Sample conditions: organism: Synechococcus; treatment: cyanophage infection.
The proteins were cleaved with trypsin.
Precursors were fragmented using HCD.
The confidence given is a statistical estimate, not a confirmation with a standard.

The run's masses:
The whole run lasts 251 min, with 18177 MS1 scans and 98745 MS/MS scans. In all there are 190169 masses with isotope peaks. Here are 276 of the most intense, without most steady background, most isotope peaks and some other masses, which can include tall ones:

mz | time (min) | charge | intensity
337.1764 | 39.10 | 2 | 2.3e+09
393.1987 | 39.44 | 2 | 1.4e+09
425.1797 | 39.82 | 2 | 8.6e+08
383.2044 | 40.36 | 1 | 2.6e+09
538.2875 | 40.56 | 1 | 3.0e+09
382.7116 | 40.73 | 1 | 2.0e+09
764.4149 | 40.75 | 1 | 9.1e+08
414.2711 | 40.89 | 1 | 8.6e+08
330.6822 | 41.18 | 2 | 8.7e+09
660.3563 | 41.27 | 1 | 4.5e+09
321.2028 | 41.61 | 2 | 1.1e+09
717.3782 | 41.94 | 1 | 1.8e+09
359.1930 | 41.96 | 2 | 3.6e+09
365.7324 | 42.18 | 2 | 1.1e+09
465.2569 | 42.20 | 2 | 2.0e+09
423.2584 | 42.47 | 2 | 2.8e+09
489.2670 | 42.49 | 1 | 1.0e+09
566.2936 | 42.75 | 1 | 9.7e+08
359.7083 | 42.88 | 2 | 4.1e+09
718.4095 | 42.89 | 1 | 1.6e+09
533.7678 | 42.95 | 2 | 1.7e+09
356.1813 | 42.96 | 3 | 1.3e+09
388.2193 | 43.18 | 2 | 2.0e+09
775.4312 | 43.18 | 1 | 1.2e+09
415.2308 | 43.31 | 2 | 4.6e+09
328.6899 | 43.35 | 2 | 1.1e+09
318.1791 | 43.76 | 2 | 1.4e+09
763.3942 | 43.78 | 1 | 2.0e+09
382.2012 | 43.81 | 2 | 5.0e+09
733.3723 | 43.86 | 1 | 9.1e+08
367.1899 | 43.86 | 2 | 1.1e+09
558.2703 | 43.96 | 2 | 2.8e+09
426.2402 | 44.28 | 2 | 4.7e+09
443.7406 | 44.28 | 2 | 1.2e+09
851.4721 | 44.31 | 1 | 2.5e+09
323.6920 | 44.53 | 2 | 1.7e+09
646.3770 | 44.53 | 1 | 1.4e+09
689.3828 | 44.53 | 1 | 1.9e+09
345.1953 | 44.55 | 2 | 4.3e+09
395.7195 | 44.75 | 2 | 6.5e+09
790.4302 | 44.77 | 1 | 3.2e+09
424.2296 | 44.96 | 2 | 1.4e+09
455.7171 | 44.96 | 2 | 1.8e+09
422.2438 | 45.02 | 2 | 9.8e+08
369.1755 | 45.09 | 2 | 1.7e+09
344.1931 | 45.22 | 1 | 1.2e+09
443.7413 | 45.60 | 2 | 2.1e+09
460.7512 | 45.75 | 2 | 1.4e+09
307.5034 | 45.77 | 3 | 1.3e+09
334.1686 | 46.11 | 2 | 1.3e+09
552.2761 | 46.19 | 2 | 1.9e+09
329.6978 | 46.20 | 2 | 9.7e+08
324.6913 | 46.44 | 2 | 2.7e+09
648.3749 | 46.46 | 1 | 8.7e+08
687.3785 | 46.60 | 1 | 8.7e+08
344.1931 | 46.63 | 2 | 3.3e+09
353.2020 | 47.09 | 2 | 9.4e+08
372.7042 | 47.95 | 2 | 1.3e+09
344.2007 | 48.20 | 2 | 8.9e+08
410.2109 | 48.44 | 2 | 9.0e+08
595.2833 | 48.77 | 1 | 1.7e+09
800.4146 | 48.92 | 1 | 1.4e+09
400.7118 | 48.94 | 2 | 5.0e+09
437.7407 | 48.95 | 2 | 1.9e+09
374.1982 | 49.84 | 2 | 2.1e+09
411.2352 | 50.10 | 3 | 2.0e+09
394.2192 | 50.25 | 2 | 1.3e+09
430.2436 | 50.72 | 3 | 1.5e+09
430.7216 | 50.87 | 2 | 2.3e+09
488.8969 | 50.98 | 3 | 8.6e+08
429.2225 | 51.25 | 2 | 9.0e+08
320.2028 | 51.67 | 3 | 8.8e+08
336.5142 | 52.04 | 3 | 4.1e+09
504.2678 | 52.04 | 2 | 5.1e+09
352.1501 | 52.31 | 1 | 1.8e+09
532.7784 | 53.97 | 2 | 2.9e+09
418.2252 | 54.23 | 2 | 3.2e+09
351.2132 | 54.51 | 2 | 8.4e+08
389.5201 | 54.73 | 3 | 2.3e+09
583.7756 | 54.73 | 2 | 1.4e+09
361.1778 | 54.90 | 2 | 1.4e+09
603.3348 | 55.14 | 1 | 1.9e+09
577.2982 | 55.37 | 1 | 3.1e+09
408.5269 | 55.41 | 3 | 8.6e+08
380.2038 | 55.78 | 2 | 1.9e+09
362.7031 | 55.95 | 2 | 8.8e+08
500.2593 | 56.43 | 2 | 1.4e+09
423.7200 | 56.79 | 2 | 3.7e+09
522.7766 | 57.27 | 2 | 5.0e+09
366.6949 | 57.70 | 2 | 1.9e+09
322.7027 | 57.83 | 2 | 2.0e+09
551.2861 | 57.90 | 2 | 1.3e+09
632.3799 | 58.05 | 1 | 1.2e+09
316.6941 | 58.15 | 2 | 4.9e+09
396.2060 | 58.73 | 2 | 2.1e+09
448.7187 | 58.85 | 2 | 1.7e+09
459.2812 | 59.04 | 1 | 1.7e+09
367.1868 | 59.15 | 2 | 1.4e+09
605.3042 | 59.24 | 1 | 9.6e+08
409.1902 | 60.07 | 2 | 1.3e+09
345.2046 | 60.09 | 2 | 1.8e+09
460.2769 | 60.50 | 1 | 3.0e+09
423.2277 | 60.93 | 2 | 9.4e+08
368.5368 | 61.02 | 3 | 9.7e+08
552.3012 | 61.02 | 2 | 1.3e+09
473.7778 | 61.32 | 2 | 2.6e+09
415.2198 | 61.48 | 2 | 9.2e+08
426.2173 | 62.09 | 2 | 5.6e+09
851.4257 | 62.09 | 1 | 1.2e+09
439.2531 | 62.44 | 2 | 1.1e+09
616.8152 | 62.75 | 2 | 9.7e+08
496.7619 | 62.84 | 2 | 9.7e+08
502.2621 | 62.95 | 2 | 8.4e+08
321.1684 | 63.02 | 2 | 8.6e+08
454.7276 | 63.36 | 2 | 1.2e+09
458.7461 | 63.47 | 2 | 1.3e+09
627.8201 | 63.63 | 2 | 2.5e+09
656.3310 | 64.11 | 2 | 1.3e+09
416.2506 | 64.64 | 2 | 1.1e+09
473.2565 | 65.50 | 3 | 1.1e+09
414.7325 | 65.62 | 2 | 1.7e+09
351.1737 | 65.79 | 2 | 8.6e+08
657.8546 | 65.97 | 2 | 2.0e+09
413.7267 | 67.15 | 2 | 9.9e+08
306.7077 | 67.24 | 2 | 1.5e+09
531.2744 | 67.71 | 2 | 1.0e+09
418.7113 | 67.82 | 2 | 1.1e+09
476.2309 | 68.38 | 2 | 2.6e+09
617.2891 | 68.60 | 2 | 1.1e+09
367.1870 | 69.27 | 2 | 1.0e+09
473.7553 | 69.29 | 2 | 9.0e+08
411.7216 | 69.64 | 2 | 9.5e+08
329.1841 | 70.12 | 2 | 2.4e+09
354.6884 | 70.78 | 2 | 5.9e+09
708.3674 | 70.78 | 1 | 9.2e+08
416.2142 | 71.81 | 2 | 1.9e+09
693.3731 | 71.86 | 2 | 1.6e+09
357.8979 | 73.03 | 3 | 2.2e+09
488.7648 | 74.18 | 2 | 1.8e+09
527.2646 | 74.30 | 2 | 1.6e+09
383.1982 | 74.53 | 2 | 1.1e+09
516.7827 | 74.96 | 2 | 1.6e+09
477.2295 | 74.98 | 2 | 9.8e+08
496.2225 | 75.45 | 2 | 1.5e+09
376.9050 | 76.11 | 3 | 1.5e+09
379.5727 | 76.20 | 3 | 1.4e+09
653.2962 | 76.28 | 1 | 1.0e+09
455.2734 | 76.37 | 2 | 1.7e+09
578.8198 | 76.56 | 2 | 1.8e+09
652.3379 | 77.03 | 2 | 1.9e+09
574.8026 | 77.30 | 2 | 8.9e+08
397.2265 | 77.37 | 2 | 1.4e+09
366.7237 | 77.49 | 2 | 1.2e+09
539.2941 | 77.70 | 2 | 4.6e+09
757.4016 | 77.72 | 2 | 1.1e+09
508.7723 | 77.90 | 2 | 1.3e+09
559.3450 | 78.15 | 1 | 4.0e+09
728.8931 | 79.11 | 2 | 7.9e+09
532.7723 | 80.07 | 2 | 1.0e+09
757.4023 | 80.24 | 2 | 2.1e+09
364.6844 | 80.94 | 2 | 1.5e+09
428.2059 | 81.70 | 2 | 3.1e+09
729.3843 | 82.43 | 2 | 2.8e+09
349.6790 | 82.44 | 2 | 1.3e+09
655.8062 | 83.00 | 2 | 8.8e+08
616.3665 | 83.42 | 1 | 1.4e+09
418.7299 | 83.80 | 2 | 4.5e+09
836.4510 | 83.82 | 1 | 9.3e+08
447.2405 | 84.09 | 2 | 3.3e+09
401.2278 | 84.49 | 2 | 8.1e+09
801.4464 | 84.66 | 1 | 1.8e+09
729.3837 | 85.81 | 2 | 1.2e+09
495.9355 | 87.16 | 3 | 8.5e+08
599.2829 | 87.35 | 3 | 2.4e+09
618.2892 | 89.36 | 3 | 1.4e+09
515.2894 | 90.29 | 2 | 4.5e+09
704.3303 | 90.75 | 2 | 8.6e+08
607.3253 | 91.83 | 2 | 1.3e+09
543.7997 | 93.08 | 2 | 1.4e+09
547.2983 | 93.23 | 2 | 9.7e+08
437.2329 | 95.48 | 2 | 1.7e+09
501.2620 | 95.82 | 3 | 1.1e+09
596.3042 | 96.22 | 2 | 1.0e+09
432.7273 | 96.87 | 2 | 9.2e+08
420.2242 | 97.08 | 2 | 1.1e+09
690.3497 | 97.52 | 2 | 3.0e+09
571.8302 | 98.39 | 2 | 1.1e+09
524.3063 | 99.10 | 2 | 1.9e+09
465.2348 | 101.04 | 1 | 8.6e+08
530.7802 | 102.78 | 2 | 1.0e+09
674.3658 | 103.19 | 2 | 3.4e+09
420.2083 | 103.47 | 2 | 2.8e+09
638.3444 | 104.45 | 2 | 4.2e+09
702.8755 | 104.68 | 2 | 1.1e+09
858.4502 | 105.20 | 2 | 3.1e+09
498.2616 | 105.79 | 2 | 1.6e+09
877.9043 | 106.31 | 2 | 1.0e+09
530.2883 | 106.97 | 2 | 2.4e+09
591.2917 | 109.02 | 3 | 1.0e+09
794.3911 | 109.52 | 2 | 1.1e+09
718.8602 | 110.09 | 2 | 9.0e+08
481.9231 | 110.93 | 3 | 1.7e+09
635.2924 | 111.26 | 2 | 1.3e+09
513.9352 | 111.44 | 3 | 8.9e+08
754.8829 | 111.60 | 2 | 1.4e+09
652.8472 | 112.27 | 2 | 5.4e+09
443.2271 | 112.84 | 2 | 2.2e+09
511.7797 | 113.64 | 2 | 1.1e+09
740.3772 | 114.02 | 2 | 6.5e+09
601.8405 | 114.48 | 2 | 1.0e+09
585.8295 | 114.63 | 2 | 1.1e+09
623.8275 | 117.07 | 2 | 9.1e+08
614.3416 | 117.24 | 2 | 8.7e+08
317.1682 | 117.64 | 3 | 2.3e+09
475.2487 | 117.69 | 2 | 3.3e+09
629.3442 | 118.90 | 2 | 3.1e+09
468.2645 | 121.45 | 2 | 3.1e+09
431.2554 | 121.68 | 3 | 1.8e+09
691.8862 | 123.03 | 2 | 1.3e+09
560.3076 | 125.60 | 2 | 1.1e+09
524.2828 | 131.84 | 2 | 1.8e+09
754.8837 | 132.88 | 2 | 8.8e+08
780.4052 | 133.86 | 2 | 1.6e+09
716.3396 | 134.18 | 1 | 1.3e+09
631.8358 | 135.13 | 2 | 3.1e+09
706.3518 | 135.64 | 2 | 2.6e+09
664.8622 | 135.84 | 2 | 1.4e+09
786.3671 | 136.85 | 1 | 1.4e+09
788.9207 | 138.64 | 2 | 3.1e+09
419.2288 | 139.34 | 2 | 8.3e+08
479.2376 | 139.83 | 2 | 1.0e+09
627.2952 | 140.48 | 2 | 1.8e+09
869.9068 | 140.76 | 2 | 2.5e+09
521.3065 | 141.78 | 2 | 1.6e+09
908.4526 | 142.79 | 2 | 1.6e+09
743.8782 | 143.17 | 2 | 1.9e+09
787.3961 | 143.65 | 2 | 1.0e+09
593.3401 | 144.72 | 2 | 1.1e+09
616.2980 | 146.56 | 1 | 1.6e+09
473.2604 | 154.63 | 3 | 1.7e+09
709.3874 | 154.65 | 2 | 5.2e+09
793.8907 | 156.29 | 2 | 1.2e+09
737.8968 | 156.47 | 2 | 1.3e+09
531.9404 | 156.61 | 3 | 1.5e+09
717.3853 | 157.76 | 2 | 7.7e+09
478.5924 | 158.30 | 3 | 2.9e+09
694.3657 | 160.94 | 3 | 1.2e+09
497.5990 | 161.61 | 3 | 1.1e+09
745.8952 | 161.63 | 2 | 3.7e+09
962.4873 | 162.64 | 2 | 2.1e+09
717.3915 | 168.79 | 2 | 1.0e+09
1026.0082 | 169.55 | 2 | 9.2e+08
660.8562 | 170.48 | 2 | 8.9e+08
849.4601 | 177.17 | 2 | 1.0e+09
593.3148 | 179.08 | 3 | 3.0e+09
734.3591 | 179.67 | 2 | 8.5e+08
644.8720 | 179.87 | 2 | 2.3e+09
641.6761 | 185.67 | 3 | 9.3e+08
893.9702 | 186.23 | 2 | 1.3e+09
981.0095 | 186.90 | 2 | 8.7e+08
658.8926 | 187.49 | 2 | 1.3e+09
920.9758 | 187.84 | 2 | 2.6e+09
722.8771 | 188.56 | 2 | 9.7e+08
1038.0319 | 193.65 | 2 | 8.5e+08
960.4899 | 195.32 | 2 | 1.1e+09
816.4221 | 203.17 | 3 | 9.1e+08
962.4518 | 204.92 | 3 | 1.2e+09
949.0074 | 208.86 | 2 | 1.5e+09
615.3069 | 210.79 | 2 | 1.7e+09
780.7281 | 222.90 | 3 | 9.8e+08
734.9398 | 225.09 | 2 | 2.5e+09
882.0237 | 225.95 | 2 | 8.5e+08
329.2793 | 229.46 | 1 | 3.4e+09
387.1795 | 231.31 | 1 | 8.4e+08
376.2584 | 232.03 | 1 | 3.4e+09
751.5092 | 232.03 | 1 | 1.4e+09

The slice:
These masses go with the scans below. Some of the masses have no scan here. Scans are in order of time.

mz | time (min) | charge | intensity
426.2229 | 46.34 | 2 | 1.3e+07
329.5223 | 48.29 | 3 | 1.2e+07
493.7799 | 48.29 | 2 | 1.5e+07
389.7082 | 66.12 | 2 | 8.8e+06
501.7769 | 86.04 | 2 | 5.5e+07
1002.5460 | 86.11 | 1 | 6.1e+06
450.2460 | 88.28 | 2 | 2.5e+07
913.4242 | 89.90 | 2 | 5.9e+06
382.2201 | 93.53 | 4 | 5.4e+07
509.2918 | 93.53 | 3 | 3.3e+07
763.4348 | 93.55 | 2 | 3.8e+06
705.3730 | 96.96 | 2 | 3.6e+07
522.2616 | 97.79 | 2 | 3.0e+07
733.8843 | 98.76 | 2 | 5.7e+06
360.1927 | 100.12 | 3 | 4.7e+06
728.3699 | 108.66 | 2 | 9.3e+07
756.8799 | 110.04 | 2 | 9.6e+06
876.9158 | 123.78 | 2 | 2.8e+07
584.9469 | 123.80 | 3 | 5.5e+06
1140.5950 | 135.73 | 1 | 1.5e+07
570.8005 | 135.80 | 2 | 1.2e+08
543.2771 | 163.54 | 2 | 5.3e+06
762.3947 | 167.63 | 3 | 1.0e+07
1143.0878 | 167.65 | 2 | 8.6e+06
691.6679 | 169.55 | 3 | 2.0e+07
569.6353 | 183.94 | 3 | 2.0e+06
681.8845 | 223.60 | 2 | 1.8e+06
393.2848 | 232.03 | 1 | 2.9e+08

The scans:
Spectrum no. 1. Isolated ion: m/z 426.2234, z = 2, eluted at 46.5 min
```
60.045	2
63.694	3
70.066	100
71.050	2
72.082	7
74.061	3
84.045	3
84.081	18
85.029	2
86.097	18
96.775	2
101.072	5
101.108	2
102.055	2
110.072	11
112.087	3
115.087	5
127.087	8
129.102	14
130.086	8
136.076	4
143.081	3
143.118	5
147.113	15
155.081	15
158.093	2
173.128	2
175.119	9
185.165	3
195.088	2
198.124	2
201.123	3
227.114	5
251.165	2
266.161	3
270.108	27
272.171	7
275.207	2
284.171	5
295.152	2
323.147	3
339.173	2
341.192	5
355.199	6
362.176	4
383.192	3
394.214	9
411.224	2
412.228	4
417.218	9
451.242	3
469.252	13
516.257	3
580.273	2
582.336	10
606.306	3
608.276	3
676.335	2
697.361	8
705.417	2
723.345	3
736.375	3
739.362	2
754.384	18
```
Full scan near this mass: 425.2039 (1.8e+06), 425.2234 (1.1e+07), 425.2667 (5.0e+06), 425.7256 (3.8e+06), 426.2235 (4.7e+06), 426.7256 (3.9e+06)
Sequence: PGDLGAGHK (very strong)
Ion assignments: 70.066 (imm(P)), 84.081 (imm(K-NH3)), 86.097 (imm(L/I)), 101.108 (imm(K)), 110.072 (imm(H)), 127.087 (a2), 129.102 (y1-H2O), 130.086 (y1-NH3), 147.113 (y1), 155.081 (b2), 195.088 (internal GH), 266.161 (y2-H2O), 270.108 (b3), 284.171 (y2), 323.147 (internal GAGH), 341.192 (y3), 355.199 (a4), 383.192 (b4), 412.228 (y4), 417.218 (p-H2O 2+), 469.252 (y5), 582.336 (y6), 697.361 (y7), 736.375 (y8-H2O), 754.384 (y8)

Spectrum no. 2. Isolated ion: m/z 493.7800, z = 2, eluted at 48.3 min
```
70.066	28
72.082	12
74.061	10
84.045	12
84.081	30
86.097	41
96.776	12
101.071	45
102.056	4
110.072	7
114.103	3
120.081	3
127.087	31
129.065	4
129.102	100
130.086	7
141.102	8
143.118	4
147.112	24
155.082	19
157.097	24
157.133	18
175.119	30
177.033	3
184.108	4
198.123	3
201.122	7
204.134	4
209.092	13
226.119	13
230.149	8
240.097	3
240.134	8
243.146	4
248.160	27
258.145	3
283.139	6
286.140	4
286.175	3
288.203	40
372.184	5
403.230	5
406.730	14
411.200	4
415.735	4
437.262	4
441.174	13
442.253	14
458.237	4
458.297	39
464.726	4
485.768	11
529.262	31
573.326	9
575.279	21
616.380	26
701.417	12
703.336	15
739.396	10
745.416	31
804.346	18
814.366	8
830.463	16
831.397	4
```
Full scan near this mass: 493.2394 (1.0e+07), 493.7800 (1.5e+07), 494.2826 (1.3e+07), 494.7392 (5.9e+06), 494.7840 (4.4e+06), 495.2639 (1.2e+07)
Sequence: GVEKDPITK (very strong)
Ion assignments: 70.066 (imm(P)), 72.082 (imm(V)), 74.061 (imm(T)), 84.045 (imm(E-H2O)), 84.081 (imm(K-NH3)), 86.097 (imm(L/I)), 102.056 (imm(E)), 129.102 (a2), 130.086 (y1-NH3), 147.112 (y1), 157.097 (b2), 230.149 (y2-H2O), 248.160 (y2), 258.145 (a3), 286.140 (b3), 406.730 (y7-H2O 2+), 415.735 (y7 2+), 458.297 (y4), 529.262 (b5), 573.326 (y5), 701.417 (y6), 739.396 (b7), 830.463 (y7)

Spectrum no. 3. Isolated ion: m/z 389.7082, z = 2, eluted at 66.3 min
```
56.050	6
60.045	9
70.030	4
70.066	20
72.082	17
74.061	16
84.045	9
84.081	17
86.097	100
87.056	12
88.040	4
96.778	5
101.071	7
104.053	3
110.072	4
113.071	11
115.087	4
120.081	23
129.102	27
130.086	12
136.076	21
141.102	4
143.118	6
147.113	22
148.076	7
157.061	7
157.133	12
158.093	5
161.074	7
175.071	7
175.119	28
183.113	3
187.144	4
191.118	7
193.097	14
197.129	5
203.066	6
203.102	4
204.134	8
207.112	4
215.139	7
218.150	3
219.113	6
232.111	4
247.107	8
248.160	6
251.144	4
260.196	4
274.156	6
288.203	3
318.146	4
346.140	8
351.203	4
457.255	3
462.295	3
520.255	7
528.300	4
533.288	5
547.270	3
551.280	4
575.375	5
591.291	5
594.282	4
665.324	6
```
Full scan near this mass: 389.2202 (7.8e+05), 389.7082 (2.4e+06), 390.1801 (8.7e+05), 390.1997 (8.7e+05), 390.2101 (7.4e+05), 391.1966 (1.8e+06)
Sequence: LNDAFAK (weak)
Ion assignments: 84.081 (imm(K-NH3)), 86.097 (imm(L/I)), 87.056 (imm(N)), 88.040 (imm(D)), 120.081 (imm(F)), 129.102 (y1-H2O), 130.086 (y1-NH3), 147.113 (y1), 218.150 (y2), 551.280 (y5), 665.324 (y6)

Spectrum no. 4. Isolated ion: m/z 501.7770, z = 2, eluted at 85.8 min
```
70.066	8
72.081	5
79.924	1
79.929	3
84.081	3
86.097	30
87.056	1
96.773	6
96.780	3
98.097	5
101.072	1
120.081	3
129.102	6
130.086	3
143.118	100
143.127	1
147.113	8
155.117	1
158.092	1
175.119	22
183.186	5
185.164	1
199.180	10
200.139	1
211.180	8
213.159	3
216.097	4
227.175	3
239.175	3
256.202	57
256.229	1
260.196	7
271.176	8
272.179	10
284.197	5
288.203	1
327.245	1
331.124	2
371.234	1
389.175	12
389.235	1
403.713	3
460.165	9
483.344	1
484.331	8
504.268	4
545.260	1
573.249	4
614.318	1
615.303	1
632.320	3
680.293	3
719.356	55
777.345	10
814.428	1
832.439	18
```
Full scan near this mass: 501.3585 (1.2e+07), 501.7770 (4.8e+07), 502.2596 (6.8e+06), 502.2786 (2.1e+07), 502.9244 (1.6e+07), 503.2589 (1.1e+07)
Sequence: (cam)-LLSQDEIK (strong)
Ion assignments: 84.081 (imm(K-NH3)), 86.097 (imm(L/I)), 101.072 (imm(Q)), 129.102 (y1-H2O), 130.086 (y1-NH3), 143.118 (a1), 147.113 (y1), 216.097 (internal SQ), 256.202 (a2), 260.196 (y2), 284.197 (b2), 331.124 (internal SQD), 371.234 (b3), 389.235 (y3), 460.165 (internal SQDE), 504.268 (y4), 614.318 (b5), 615.303 (y5-NH3), 632.320 (y5), 719.356 (y6), 814.428 (y7-H2O), 832.439 (y7)

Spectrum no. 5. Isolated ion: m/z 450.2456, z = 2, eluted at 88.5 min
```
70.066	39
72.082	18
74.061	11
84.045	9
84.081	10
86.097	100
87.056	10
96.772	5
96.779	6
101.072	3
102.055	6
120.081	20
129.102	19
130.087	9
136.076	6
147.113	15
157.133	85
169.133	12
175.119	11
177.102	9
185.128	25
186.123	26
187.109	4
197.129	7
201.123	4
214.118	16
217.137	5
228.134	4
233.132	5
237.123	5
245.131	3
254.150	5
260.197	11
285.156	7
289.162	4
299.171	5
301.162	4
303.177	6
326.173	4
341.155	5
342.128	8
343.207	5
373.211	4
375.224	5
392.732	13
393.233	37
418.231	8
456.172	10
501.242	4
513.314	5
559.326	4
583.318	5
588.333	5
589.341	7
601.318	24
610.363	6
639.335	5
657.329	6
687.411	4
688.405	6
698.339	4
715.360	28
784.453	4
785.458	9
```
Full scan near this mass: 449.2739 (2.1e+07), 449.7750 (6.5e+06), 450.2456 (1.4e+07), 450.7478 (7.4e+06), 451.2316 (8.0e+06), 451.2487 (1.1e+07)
Sequence: AINPEDLK (strong)
Ion assignments: 70.066 (imm(P)), 84.045 (imm(E-H2O)), 84.081 (imm(K-NH3)), 86.097 (imm(L/I)), 87.056 (imm(N)), 102.055 (imm(E)), 129.102 (y1-H2O), 130.087 (y1-NH3), 147.113 (y1), 157.133 (a2), 185.128 (b2), 228.134 (internal IN), 260.197 (y2), 299.171 (b3), 301.162 (y5 2+), 342.128 (internal PED), 375.224 (y3), 456.172 (internal NPED), 601.318 (y5), 698.339 (y6-NH3), 715.360 (y6)

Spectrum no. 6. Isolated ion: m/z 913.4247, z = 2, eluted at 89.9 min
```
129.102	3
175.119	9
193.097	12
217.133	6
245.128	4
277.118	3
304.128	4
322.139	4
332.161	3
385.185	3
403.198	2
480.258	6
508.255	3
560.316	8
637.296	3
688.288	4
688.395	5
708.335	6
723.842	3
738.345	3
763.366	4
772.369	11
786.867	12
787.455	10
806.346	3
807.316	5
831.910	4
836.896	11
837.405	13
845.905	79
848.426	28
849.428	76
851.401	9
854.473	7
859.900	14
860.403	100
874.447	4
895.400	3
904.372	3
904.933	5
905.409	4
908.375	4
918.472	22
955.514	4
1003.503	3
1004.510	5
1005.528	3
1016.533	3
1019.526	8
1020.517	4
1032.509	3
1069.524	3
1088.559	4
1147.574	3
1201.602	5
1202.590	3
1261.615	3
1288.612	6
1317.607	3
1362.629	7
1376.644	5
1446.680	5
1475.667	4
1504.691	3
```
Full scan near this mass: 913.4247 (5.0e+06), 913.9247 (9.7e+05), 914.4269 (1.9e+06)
Sequence: (cam)-YTQDNQTPIAEM(ox)SVR (moderate)
Ion assignments: 175.119 (y1), 193.097 (a1), 304.128 (b2-H2O), 322.139 (b2), 508.255 (y4), 637.296 (y5), 708.335 (y6), 807.316 (b6), 854.473 (y8-CH4SO), 908.375 (b7), 918.472 (y8), 955.514 (y9-CH4SO), 1019.526 (y9), 1147.574 (y10), 1261.615 (y11), 1376.644 (y12), 1504.691 (y13)

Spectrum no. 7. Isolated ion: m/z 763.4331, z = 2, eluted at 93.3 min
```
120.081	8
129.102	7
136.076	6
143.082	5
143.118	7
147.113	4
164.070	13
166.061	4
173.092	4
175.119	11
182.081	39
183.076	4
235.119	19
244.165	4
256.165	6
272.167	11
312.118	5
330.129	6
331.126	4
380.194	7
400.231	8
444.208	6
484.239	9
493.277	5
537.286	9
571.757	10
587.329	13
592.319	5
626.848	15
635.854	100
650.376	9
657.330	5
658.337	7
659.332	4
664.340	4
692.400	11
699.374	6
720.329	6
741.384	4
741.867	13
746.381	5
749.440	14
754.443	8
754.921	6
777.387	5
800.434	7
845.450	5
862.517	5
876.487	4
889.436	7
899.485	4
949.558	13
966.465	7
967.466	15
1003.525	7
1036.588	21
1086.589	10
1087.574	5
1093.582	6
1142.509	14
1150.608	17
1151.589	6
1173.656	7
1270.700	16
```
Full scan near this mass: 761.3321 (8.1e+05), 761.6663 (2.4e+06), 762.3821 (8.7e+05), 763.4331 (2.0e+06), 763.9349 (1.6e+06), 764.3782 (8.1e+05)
Sequence: AALPHSSIVLHQPR (very strong)
Ion assignments: 143.082 (b2), 175.119 (y1), 235.119 (internal PH), 256.165 (b3), 272.167 (y2), 400.231 (y3), 537.286 (y4), 587.329 (y10 2+), 626.848 (y11-H2O 2+), 635.854 (y11 2+), 650.376 (y5), 664.340 (b7), 692.400 (y12 2+), 749.440 (y6), 754.921 (p-NH3 2+), 862.517 (y7), 876.487 (b9), 949.558 (y8), 1036.588 (y9), 1173.656 (y10), 1270.700 (y11)

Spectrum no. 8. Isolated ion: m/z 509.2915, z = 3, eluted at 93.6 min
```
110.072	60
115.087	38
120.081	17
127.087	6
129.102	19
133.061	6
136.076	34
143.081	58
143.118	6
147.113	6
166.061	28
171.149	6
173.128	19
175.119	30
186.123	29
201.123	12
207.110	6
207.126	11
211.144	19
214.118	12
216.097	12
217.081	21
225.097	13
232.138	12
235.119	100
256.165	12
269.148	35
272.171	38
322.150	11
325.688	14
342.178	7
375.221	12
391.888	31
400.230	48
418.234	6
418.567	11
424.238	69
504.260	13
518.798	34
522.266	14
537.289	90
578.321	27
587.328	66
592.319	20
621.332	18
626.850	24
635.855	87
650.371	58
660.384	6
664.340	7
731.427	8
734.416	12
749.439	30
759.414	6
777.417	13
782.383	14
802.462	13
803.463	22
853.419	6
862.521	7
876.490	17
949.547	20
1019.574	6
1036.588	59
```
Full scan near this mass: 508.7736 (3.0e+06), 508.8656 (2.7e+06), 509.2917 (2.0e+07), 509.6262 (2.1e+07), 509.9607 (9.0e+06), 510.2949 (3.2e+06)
The same neutral mass as scan 7, at another charge and at about the same time. The peaks in common include that scan's y4, y5, y6, y7, y8, y9, y10 2+ and y11 2+.
Sequence: AALPHSSIVLHQPR (very strong)
Ion assignments: 110.072 (imm(H)), 115.087 (a2), 143.081 (b2), 173.128 (internal SI-CO), 175.119 (y1), 201.123 (internal SI), 211.144 (internal LP), 225.097 (internal HS), 235.119 (internal PH), 256.165 (b3), 269.148 (y4 2+), 272.171 (y2), 322.150 (internal PHS), 325.688 (y5 2+), 375.221 (y6 2+), 400.230 (y3), 424.238 (y11 3+), 518.798 (y9 2+), 522.266 (internal PHSSI), 537.289 (y4), 578.321 (y10-H2O 2+), 587.328 (y10 2+), 621.332 (internal PHSSIV), 626.850 (y11-H2O 2+), 635.855 (y11 2+), 650.371 (y5), 664.340 (b7), 749.439 (y6), 759.414 (b8-H2O), 777.417 (b8), 862.521 (y7), 876.490 (b9), 949.547 (y8), 1036.588 (y9)

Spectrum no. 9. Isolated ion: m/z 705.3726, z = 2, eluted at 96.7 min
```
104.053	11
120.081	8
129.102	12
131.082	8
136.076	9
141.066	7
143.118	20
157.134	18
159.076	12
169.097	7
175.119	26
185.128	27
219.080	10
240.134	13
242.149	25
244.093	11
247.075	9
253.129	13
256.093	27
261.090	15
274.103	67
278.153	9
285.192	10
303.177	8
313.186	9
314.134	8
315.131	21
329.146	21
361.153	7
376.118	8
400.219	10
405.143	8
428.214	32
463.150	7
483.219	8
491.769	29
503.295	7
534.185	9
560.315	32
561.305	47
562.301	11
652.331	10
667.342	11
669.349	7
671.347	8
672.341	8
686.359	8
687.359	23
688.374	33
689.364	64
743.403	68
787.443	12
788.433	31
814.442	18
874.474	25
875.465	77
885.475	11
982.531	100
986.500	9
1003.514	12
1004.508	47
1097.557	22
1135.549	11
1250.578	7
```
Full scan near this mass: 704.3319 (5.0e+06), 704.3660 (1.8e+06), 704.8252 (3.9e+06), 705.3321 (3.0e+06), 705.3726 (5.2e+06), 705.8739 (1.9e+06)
Sequence: LAGADPAAPAEAVTR (very strong)
Ion assignments: 157.134 (a2), 175.119 (y1), 185.128 (b2), 240.134 (internal PAA), 242.149 (b3), 244.093 (internal GAD), 285.192 (a4), 313.186 (b4), 315.131 (internal AGAD), 400.219 (a5), 428.214 (b5), 491.769 (y10 2+), 667.342 (b8), 743.403 (y7), 814.442 (y8), 885.475 (y9), 982.531 (y10), 1097.557 (y11)

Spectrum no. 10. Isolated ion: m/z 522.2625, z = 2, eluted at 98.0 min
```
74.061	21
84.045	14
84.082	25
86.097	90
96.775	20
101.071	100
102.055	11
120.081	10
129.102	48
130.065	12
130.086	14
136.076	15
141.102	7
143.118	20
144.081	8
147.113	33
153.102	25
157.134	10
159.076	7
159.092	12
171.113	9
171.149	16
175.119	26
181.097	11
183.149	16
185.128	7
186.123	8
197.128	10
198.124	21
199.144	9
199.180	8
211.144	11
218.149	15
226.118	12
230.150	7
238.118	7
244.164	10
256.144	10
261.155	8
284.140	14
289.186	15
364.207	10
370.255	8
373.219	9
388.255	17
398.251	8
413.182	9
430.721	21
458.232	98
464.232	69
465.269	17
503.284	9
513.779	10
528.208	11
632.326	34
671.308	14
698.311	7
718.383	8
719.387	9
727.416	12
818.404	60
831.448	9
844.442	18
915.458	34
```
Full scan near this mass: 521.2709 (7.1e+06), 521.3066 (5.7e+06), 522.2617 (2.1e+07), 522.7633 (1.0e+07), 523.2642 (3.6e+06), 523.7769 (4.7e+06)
Sequence: (cam)-APWEDVAAK (strong)
Ion assignments: 84.045 (imm(E-H2O)), 84.082 (imm(K-NH3)), 101.071 (a1), 102.055 (imm(E)), 129.102 (y1-H2O), 130.086 (y1-NH3), 147.113 (y1), 159.092 (imm(W)), 198.124 (a2), 218.149 (y2), 226.118 (b2), 289.186 (y3), 388.255 (y4), 413.182 (internal PWE), 458.232 (y8 2+), 503.284 (y5), 528.208 (internal PWED), 632.326 (y6), 698.311 (internal PWEDVA), 818.404 (y7), 915.458 (y8)

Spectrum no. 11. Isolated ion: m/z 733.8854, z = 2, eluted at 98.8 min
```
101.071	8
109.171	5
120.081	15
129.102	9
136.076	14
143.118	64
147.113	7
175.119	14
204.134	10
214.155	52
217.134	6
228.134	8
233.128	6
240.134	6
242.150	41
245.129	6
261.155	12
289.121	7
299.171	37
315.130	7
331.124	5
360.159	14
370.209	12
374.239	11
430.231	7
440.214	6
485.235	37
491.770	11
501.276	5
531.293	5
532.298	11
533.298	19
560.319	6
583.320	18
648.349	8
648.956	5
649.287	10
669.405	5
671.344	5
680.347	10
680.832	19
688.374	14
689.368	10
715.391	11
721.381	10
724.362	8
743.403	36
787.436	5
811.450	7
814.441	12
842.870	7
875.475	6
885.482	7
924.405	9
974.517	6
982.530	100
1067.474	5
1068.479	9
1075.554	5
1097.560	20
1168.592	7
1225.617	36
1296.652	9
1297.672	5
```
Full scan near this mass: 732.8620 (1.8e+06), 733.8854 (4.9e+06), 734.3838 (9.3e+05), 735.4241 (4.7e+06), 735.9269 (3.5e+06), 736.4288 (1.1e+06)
Compared with scan 9, this peptide measures about 57.03 Da heavier. The peaks in common include that scan's y1, y7, y8, y9, y10, y10 2+ and y11. Moved by the same mass: scan 9's b2 to 242.150, b3 to 299.171, b4 to 370.209, b5 to 485.235, b8 to 724.362.
Sequence: (cam)-LAGADPAAPAEAVTR (strong)
Ion assignments: 143.118 (a1), 175.119 (y1), 214.155 (a2), 240.134 (internal PAA), 242.150 (b2), 299.171 (b3), 315.130 (internal AGAD), 370.209 (b4), 485.235 (b5), 491.770 (y10 2+), 724.362 (b8), 743.403 (y7), 814.441 (y8), 885.482 (y9), 982.530 (y10), 1097.560 (y11), 1168.592 (y12), 1225.617 (y13), 1296.652 (y14)

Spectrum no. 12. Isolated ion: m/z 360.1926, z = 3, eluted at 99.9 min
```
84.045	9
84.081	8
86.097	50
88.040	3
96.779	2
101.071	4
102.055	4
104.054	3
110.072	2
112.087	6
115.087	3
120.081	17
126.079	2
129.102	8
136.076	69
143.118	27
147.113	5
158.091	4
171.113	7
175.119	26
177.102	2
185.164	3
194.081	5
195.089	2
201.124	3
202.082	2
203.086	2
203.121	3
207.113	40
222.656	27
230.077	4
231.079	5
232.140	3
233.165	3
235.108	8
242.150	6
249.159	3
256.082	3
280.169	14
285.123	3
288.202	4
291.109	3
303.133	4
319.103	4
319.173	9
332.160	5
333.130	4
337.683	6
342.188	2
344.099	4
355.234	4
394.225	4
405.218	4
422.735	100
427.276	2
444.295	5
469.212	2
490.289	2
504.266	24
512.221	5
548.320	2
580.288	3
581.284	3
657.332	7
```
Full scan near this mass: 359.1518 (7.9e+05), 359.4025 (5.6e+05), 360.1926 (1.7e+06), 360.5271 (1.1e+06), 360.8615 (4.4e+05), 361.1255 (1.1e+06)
Sequence: AYGIDDLRR (very strong)
Ion assignments: 86.097 (imm(L/I)), 88.040 (imm(D)), 112.087 (imm(R-NH3)), 136.076 (imm(Y)), 143.118 (internal GI-CO), 158.091 (y1-NH3), 171.113 (internal GI), 175.119 (y1), 207.113 (a2), 222.656 (y3 2+), 235.108 (b2), 280.169 (y4 2+), 337.683 (y5 2+), 394.225 (y6 2+), 422.735 (y7 2+), 427.276 (y3-NH3), 504.266 (y8 2+), 657.332 (y5-NH3)

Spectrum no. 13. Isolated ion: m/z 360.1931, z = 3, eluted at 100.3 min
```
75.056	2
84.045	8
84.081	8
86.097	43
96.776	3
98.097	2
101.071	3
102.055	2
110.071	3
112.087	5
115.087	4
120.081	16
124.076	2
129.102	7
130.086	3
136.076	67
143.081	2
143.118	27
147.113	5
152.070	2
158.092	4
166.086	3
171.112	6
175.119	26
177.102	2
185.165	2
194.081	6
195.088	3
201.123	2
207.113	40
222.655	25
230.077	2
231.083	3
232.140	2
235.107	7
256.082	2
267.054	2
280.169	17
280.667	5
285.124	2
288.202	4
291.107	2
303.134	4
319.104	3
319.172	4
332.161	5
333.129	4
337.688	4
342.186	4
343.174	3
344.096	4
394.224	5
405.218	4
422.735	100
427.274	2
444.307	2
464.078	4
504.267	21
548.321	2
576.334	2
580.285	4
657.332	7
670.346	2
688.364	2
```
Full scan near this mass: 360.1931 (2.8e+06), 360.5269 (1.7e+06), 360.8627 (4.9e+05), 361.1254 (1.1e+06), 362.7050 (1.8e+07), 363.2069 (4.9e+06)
Same precursor as scan 12 and at about the same time. The peaks in common include that scan's b2, y1, y3 2+, y4 2+, y6 2+, y7 2+ and y8 2+.
Sequence: AYGIDDLRR (very strong)
Ion assignments: 86.097 (imm(L/I)), 112.087 (imm(R-NH3)), 136.076 (imm(Y)), 143.118 (internal GI-CO), 158.092 (y1-NH3), 171.112 (internal GI), 175.119 (y1), 207.113 (a2), 222.655 (y3 2+), 235.107 (b2), 280.169 (y4 2+), 394.224 (y6 2+), 405.218 (b4), 422.735 (y7 2+), 427.274 (y3-NH3), 444.307 (y3), 504.267 (y8 2+), 657.332 (y5-NH3)

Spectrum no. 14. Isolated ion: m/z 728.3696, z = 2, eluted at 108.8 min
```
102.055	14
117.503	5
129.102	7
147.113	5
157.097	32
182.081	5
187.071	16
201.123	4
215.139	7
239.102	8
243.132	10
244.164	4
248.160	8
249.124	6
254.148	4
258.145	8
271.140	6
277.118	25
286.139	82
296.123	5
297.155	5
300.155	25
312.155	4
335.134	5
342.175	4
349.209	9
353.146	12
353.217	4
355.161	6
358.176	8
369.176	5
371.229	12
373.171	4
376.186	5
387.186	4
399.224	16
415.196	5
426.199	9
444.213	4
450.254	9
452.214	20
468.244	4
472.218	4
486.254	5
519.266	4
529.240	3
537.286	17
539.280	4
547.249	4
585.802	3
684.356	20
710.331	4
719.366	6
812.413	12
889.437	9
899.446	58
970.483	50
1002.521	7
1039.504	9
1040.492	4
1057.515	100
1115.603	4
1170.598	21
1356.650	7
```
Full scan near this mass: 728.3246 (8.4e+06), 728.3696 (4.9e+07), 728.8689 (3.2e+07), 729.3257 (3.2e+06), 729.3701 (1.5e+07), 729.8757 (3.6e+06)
Sequence: VGELSASQFSTTTK (very strong)
Ion assignments: 102.055 (imm(E)), 129.102 (a2), 147.113 (y1), 157.097 (b2), 187.071 (internal GE), 201.123 (internal LS), 215.139 (internal EL-CO), 243.132 (internal EL), 248.160 (y2), 258.145 (a3), 286.139 (b3), 300.155 (internal GEL), 349.209 (y3), 371.229 (a4), 387.186 (internal GELS), 399.224 (b4), 450.254 (y4), 468.244 (b5-H2O), 486.254 (b5), 537.286 (y5), 539.280 (b6-H2O), 585.802 (y11 2+), 684.356 (y6), 719.366 (p-H2O 2+), 812.413 (y7), 899.446 (y8), 970.483 (y9), 1039.504 (y10-H2O), 1040.492 (y10-NH3), 1057.515 (y10), 1170.598 (y11), 1356.650 (y13)
Probably co-isolated: AAAGALITNTNSQPK [z=2] - 244.164 (y2), 271.140 (b4), 342.175 (b5), 889.437 (y8), 1002.521 (y9), 1115.603 (y10)

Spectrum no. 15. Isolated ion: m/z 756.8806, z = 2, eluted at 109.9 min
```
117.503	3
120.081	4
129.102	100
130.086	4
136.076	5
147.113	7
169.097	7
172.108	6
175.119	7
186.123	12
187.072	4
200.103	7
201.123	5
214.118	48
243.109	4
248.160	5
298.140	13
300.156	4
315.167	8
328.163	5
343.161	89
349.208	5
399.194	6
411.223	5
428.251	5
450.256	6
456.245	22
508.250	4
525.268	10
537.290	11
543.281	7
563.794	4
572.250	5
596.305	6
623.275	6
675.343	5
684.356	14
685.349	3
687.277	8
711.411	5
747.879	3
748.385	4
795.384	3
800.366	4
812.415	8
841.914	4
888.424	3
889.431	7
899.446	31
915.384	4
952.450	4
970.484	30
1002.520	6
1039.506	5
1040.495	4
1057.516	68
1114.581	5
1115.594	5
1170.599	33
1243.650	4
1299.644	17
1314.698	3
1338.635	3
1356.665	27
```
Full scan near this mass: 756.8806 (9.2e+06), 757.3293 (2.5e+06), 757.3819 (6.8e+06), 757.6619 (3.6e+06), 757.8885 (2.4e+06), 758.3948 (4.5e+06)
Relative to scan 14, this peptide measures about 57.02 Da heavier. Recurring here: that scan's y5, y6, y7, y8, y9, y10, y11 and y13. Shifted by that mass: scan 14's b2 to 214.118, b3 to 343.161, b4 to 456.245, b5 to 543.281.
Sequence: (cam)-VGELSASQFSTTTK (strong)
Ion assignments: 120.081 (imm(F)), 129.102 (a1), 130.086 (y1-NH3), 147.113 (y1), 186.123 (a2), 187.072 (internal GE), 201.123 (internal LS), 214.118 (b2), 248.160 (y2), 300.156 (internal GEL), 315.167 (a3), 343.161 (b3), 349.208 (y3), 428.251 (a4), 450.256 (y4), 456.245 (b4), 525.268 (b5-H2O), 537.290 (y5), 543.281 (b5), 596.305 (b6-H2O), 684.356 (y6), 747.879 (p-H2O 2+), 748.385 (p-H2O 2+ 13C), 795.384 (y7-NH3), 812.415 (y7), 899.446 (y8), 970.484 (y9), 1039.506 (y10-H2O), 1040.495 (y10-NH3), 1057.516 (y10), 1170.599 (y11), 1299.644 (y12), 1356.665 (y13)

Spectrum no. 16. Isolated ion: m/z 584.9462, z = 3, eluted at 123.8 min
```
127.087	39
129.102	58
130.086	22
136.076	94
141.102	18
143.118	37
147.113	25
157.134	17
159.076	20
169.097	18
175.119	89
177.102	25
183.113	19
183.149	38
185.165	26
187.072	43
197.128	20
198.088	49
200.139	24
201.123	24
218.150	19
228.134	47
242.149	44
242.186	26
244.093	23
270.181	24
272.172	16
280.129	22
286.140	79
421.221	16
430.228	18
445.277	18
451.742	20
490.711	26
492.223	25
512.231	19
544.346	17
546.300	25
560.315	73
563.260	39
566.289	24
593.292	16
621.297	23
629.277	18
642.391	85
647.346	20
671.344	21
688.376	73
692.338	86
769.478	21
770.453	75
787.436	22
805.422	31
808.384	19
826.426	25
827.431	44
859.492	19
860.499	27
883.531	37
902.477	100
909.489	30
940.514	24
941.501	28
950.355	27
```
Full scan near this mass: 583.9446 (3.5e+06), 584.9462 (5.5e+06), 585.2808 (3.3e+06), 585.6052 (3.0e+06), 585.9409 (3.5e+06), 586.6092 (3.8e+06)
Sequence: YTQDNQTPIAEMSVR (strong)
Ion assignments: 136.076 (imm(Y)), 175.119 (y1), 451.742 (y8 2+), 566.289 (y10 2+), 621.297 (y5), 692.338 (y6), 805.422 (y7), 902.477 (y8)

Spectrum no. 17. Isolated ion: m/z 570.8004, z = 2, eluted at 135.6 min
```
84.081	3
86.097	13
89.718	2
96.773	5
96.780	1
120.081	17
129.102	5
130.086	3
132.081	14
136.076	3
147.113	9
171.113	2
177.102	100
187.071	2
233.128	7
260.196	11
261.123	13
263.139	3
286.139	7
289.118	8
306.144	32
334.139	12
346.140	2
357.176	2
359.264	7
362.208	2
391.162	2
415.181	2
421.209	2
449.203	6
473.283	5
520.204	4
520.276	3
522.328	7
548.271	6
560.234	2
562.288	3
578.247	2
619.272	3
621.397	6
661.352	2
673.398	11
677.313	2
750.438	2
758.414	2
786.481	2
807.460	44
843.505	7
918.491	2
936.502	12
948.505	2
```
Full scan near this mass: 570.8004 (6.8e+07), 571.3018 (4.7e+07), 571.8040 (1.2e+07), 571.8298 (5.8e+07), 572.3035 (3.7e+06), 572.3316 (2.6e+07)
Sequence: (cam)-FEGEVYVLK (strong)
Ion assignments: 84.081 (imm(K-NH3)), 86.097 (imm(L/I)), 120.081 (imm(F)), 129.102 (y1-H2O), 130.086 (y1-NH3), 136.076 (imm(Y)), 147.113 (y1), 177.102 (a1), 187.071 (internal EG), 260.196 (y2), 263.139 (internal VY), 286.139 (internal GEV), 306.144 (a2), 334.139 (b2), 359.264 (y3), 362.208 (internal VYV), 391.162 (b3), 415.181 (internal EGEV), 449.203 (internal GEVY), 520.204 (b4), 522.328 (y4), 562.288 (p-NH3 2+), 619.272 (b5), 621.397 (y5), 750.438 (y6), 807.460 (y7), 918.491 (y8-H2O), 936.502 (y8)

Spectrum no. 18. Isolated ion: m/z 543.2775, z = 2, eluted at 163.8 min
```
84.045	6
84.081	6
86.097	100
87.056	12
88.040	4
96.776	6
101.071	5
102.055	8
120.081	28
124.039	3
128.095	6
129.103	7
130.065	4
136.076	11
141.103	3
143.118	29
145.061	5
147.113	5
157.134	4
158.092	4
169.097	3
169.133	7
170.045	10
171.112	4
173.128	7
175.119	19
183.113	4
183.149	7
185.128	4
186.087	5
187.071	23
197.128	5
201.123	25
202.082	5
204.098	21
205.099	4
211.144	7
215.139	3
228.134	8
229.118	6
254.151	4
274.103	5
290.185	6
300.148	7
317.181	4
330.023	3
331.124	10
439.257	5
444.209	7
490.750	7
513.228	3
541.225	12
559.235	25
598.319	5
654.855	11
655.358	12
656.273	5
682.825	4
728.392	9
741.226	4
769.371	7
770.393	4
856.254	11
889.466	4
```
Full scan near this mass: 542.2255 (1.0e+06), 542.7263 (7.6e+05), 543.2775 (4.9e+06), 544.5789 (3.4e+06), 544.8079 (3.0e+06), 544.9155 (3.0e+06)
Sequence: (cam)-SGELDPLLNA (strong)
Ion assignments: 84.045 (imm(E-H2O)), 86.097 (imm(L/I)), 87.056 (imm(N)), 88.040 (imm(D)), 102.055 (imm(E)), 145.061 (b1), 186.087 (y2-H2O), 187.071 (y2-NH3), 202.082 (b2), 204.098 (y2), 205.099 (y2 13C), 317.181 (y3), 331.124 (b3), 439.257 (internal LDPL), 444.209 (b4), 541.225 (b5-H2O), 559.235 (b5), 769.371 (b7)

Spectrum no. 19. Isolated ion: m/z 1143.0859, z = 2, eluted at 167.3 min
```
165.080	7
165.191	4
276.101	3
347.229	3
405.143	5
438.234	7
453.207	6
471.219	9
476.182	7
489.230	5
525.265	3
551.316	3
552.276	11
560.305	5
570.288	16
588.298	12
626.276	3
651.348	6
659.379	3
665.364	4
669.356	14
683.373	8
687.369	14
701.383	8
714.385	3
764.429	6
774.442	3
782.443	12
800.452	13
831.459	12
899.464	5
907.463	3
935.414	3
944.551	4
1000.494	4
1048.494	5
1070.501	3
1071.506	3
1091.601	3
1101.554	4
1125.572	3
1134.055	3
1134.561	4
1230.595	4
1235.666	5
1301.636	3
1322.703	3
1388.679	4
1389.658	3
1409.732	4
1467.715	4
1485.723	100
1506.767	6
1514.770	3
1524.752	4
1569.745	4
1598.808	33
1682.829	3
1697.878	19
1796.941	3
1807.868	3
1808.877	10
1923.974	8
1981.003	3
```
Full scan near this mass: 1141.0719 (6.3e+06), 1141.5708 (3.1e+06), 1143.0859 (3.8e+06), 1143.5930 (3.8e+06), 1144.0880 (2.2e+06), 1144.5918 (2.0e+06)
Sequence: VGSGSTVVLPSAETTGQYIGFSK (very strong)
Ion assignments: 438.234 (y4), 471.219 (b6-H2O), 489.230 (b6), 551.316 (y5), 560.305 (a7), 570.288 (b7-H2O), 588.298 (b7), 669.356 (b8-H2O), 687.369 (b8), 714.385 (y6), 782.443 (b9-H2O), 800.452 (b9), 899.464 (y8), 1101.554 (y10), 1134.561 (p-NH3 2+), 1230.595 (y11), 1301.636 (y12), 1388.679 (y13), 1467.715 (y14-H2O), 1485.723 (y14), 1598.808 (y15), 1697.878 (y16), 1796.941 (y17)

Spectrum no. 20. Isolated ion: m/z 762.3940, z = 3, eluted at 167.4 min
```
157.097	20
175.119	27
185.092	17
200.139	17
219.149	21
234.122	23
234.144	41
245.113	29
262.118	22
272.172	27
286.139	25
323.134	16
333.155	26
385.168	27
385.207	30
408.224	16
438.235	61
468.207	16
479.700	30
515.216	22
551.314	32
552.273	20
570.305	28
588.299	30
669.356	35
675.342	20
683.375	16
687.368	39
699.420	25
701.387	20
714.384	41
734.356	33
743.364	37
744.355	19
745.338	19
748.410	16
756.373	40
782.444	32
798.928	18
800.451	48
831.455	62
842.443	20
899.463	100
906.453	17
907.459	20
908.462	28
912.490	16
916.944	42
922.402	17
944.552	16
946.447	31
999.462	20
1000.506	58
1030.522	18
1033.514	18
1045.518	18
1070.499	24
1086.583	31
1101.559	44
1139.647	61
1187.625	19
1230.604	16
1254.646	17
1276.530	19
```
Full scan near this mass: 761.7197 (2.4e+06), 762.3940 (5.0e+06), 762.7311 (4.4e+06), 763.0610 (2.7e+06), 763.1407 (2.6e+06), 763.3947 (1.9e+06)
Same neutral mass as scan 19, in a different charge state and at about the same time. Recurring here: that scan's b8, b9, y4, y5, y6, y8, y10 and y11.
Sequence: VGSGSTVVLPSAETTGQYIGFSK (very strong)
Ion assignments: 157.097 (b2), 234.144 (y2), 438.235 (y4), 551.314 (y5), 588.299 (b7), 669.356 (b8-H2O), 687.368 (b8), 714.384 (y6), 734.356 (y14-H2O 2+), 743.364 (y14 2+), 782.444 (b9-H2O), 800.451 (b9), 842.443 (y7), 899.463 (y8), 1000.506 (y9), 1101.559 (y10), 1230.604 (y11)

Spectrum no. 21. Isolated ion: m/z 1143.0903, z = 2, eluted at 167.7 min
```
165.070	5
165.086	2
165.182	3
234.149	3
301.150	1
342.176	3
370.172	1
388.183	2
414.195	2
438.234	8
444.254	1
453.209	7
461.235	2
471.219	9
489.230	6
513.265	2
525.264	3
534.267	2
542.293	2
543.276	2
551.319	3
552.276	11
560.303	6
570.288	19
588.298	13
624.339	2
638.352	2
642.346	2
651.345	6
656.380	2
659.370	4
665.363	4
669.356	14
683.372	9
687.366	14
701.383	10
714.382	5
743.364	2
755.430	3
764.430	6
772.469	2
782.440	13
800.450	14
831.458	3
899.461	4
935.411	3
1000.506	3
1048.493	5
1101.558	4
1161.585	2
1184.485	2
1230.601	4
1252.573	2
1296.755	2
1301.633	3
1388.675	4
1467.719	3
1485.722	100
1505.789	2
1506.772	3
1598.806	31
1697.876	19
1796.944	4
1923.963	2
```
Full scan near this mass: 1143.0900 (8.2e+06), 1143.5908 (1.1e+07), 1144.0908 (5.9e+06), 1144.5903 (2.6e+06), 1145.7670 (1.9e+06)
The same neutral mass as scan 20, in a different charge state and at about the same time. The peaks in common include scan 20's y4, y5, y6, y8, y9, y10, y11 and y14 2+.
Sequence: VGSGSTVVLPSAETTGQYIGFSK (very strong)
Ion assignments: 301.150 (b4), 370.172 (b5-H2O), 388.183 (b5), 438.234 (y4), 461.235 (a6), 471.219 (b6-H2O), 489.230 (b6), 551.319 (y5), 560.303 (a7), 570.288 (b7-H2O), 588.298 (b7), 659.370 (a8), 669.356 (b8-H2O), 687.366 (b8), 714.382 (y6), 743.364 (y14 2+), 782.440 (b9-H2O), 800.450 (b9), 899.461 (y8), 1000.506 (y9), 1101.558 (y10), 1230.601 (y11), 1301.633 (y12), 1388.675 (y13), 1467.719 (y14-H2O), 1485.722 (y14), 1598.806 (y15), 1697.876 (y16), 1796.944 (y17)

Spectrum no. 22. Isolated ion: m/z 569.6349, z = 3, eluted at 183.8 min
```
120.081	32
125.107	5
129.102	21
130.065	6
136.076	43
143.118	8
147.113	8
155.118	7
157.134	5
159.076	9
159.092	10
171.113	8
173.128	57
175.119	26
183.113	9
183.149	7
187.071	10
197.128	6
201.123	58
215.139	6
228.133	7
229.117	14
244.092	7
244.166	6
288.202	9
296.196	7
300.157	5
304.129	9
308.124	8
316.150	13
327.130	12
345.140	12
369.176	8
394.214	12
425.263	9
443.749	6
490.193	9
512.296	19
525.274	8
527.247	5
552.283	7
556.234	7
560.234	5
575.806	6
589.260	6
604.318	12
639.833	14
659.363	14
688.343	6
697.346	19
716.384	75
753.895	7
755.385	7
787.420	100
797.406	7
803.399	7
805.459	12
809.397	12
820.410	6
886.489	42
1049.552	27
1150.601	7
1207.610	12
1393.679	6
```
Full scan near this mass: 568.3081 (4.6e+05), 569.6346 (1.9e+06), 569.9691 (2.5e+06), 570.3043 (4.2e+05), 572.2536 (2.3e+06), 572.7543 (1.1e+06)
Sequence: LSIDAGTYVAGFSHLR (very strong)
Ion assignments: 120.081 (imm(F)), 136.076 (imm(Y)), 143.118 (internal VA-CO), 159.076 (internal GT), 171.113 (internal VA), 173.128 (a2), 175.119 (y1), 183.113 (b2-H2O), 187.071 (internal DA), 201.123 (b2), 228.133 (internal VAG), 229.117 (internal ID), 244.092 (internal DAG), 288.202 (y2), 296.196 (b3-H2O), 300.157 (internal IDA), 316.150 (internal SID), 345.140 (internal DAGT), 394.214 (y7 2+), 425.263 (y3), 443.749 (y8 2+), 512.296 (y4), 575.806 (y10 2+), 604.318 (y11 2+), 639.833 (y12 2+), 659.363 (y5), 688.343 (y13-H2O 2+), 697.346 (y13 2+), 716.384 (y6), 753.895 (y14 2+), 787.420 (y7), 797.406 (y15 2+), 803.399 (b8-H2O), 886.489 (y8), 1049.552 (y9), 1150.601 (y10), 1393.679 (y13)

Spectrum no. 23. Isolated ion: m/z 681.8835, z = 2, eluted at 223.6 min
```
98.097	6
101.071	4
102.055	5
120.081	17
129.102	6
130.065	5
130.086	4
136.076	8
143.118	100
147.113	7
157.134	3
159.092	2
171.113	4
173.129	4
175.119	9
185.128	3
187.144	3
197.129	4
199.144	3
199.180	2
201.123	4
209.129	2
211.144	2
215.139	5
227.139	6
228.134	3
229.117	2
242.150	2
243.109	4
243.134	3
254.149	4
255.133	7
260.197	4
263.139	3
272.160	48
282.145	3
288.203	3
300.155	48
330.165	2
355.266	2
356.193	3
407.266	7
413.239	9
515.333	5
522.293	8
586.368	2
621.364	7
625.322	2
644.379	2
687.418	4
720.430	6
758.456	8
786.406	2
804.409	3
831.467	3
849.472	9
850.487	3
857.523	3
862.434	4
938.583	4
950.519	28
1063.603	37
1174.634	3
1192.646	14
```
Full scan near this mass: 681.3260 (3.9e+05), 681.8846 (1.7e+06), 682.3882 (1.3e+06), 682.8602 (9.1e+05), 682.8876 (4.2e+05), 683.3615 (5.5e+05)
Sequence: (cam)-LELTEVVDFLK (moderate)
Ion assignments: 102.055 (imm(E)), 120.081 (imm(F)), 129.102 (y1-H2O), 130.086 (y1-NH3), 143.118 (a1), 147.113 (y1), 171.113 (b1), 187.144 (internal LT-CO), 197.129 (internal LT-H2O), 199.144 (internal VV), 201.123 (internal EV-CO), 215.139 (internal LT), 229.117 (internal EV), 243.134 (internal EL), 260.197 (y2), 272.160 (a2), 282.145 (b2-H2O), 300.155 (b2), 330.165 (internal TEV), 407.266 (y3), 413.239 (b3), 522.293 (y4), 621.364 (y5), 625.322 (b5-H2O), 720.430 (y6), 831.467 (y7-H2O), 849.472 (y7), 950.519 (y8), 1063.603 (y9), 1174.634 (y10-H2O), 1192.646 (y10)

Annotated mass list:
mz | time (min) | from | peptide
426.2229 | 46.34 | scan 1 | PGDLGAGHK
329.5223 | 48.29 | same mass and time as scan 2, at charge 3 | GVEKDPITK
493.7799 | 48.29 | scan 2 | GVEKDPITK
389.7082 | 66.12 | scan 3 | LNDAFAK (uncertain)
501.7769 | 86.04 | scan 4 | (cam)-LLSQDEIK
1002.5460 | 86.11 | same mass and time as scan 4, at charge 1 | (cam)-LLSQDEIK
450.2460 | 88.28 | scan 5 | AINPEDLK
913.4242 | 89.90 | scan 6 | (cam)-YTQDNQTPIAEM(ox)SVR (uncertain)
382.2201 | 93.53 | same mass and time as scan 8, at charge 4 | AALPHSSIVLHQPR
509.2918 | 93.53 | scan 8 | AALPHSSIVLHQPR
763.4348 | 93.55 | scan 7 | AALPHSSIVLHQPR
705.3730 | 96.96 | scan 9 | LAGADPAAPAEAVTR
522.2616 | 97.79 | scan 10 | (cam)-APWEDVAAK
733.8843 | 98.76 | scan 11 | (cam)-LAGADPAAPAEAVTR
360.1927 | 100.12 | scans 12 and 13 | AYGIDDLRR
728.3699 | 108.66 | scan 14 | VGELSASQFSTTTK
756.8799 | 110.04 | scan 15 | (cam)-VGELSASQFSTTTK
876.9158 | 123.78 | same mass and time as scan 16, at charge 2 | YTQDNQTPIAEMSVR
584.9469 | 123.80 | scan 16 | YTQDNQTPIAEMSVR
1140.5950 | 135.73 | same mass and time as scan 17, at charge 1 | (cam)-FEGEVYVLK
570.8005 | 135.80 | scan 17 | (cam)-FEGEVYVLK
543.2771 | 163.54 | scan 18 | (cam)-SGELDPLLNA
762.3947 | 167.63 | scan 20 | VGSGSTVVLPSAETTGQYIGFSK
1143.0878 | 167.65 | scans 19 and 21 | VGSGSTVVLPSAETTGQYIGFSK
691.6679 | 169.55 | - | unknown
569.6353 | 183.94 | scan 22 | LSIDAGTYVAGFSHLR
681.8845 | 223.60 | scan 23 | (cam)-LELTEVVDFLK (uncertain)
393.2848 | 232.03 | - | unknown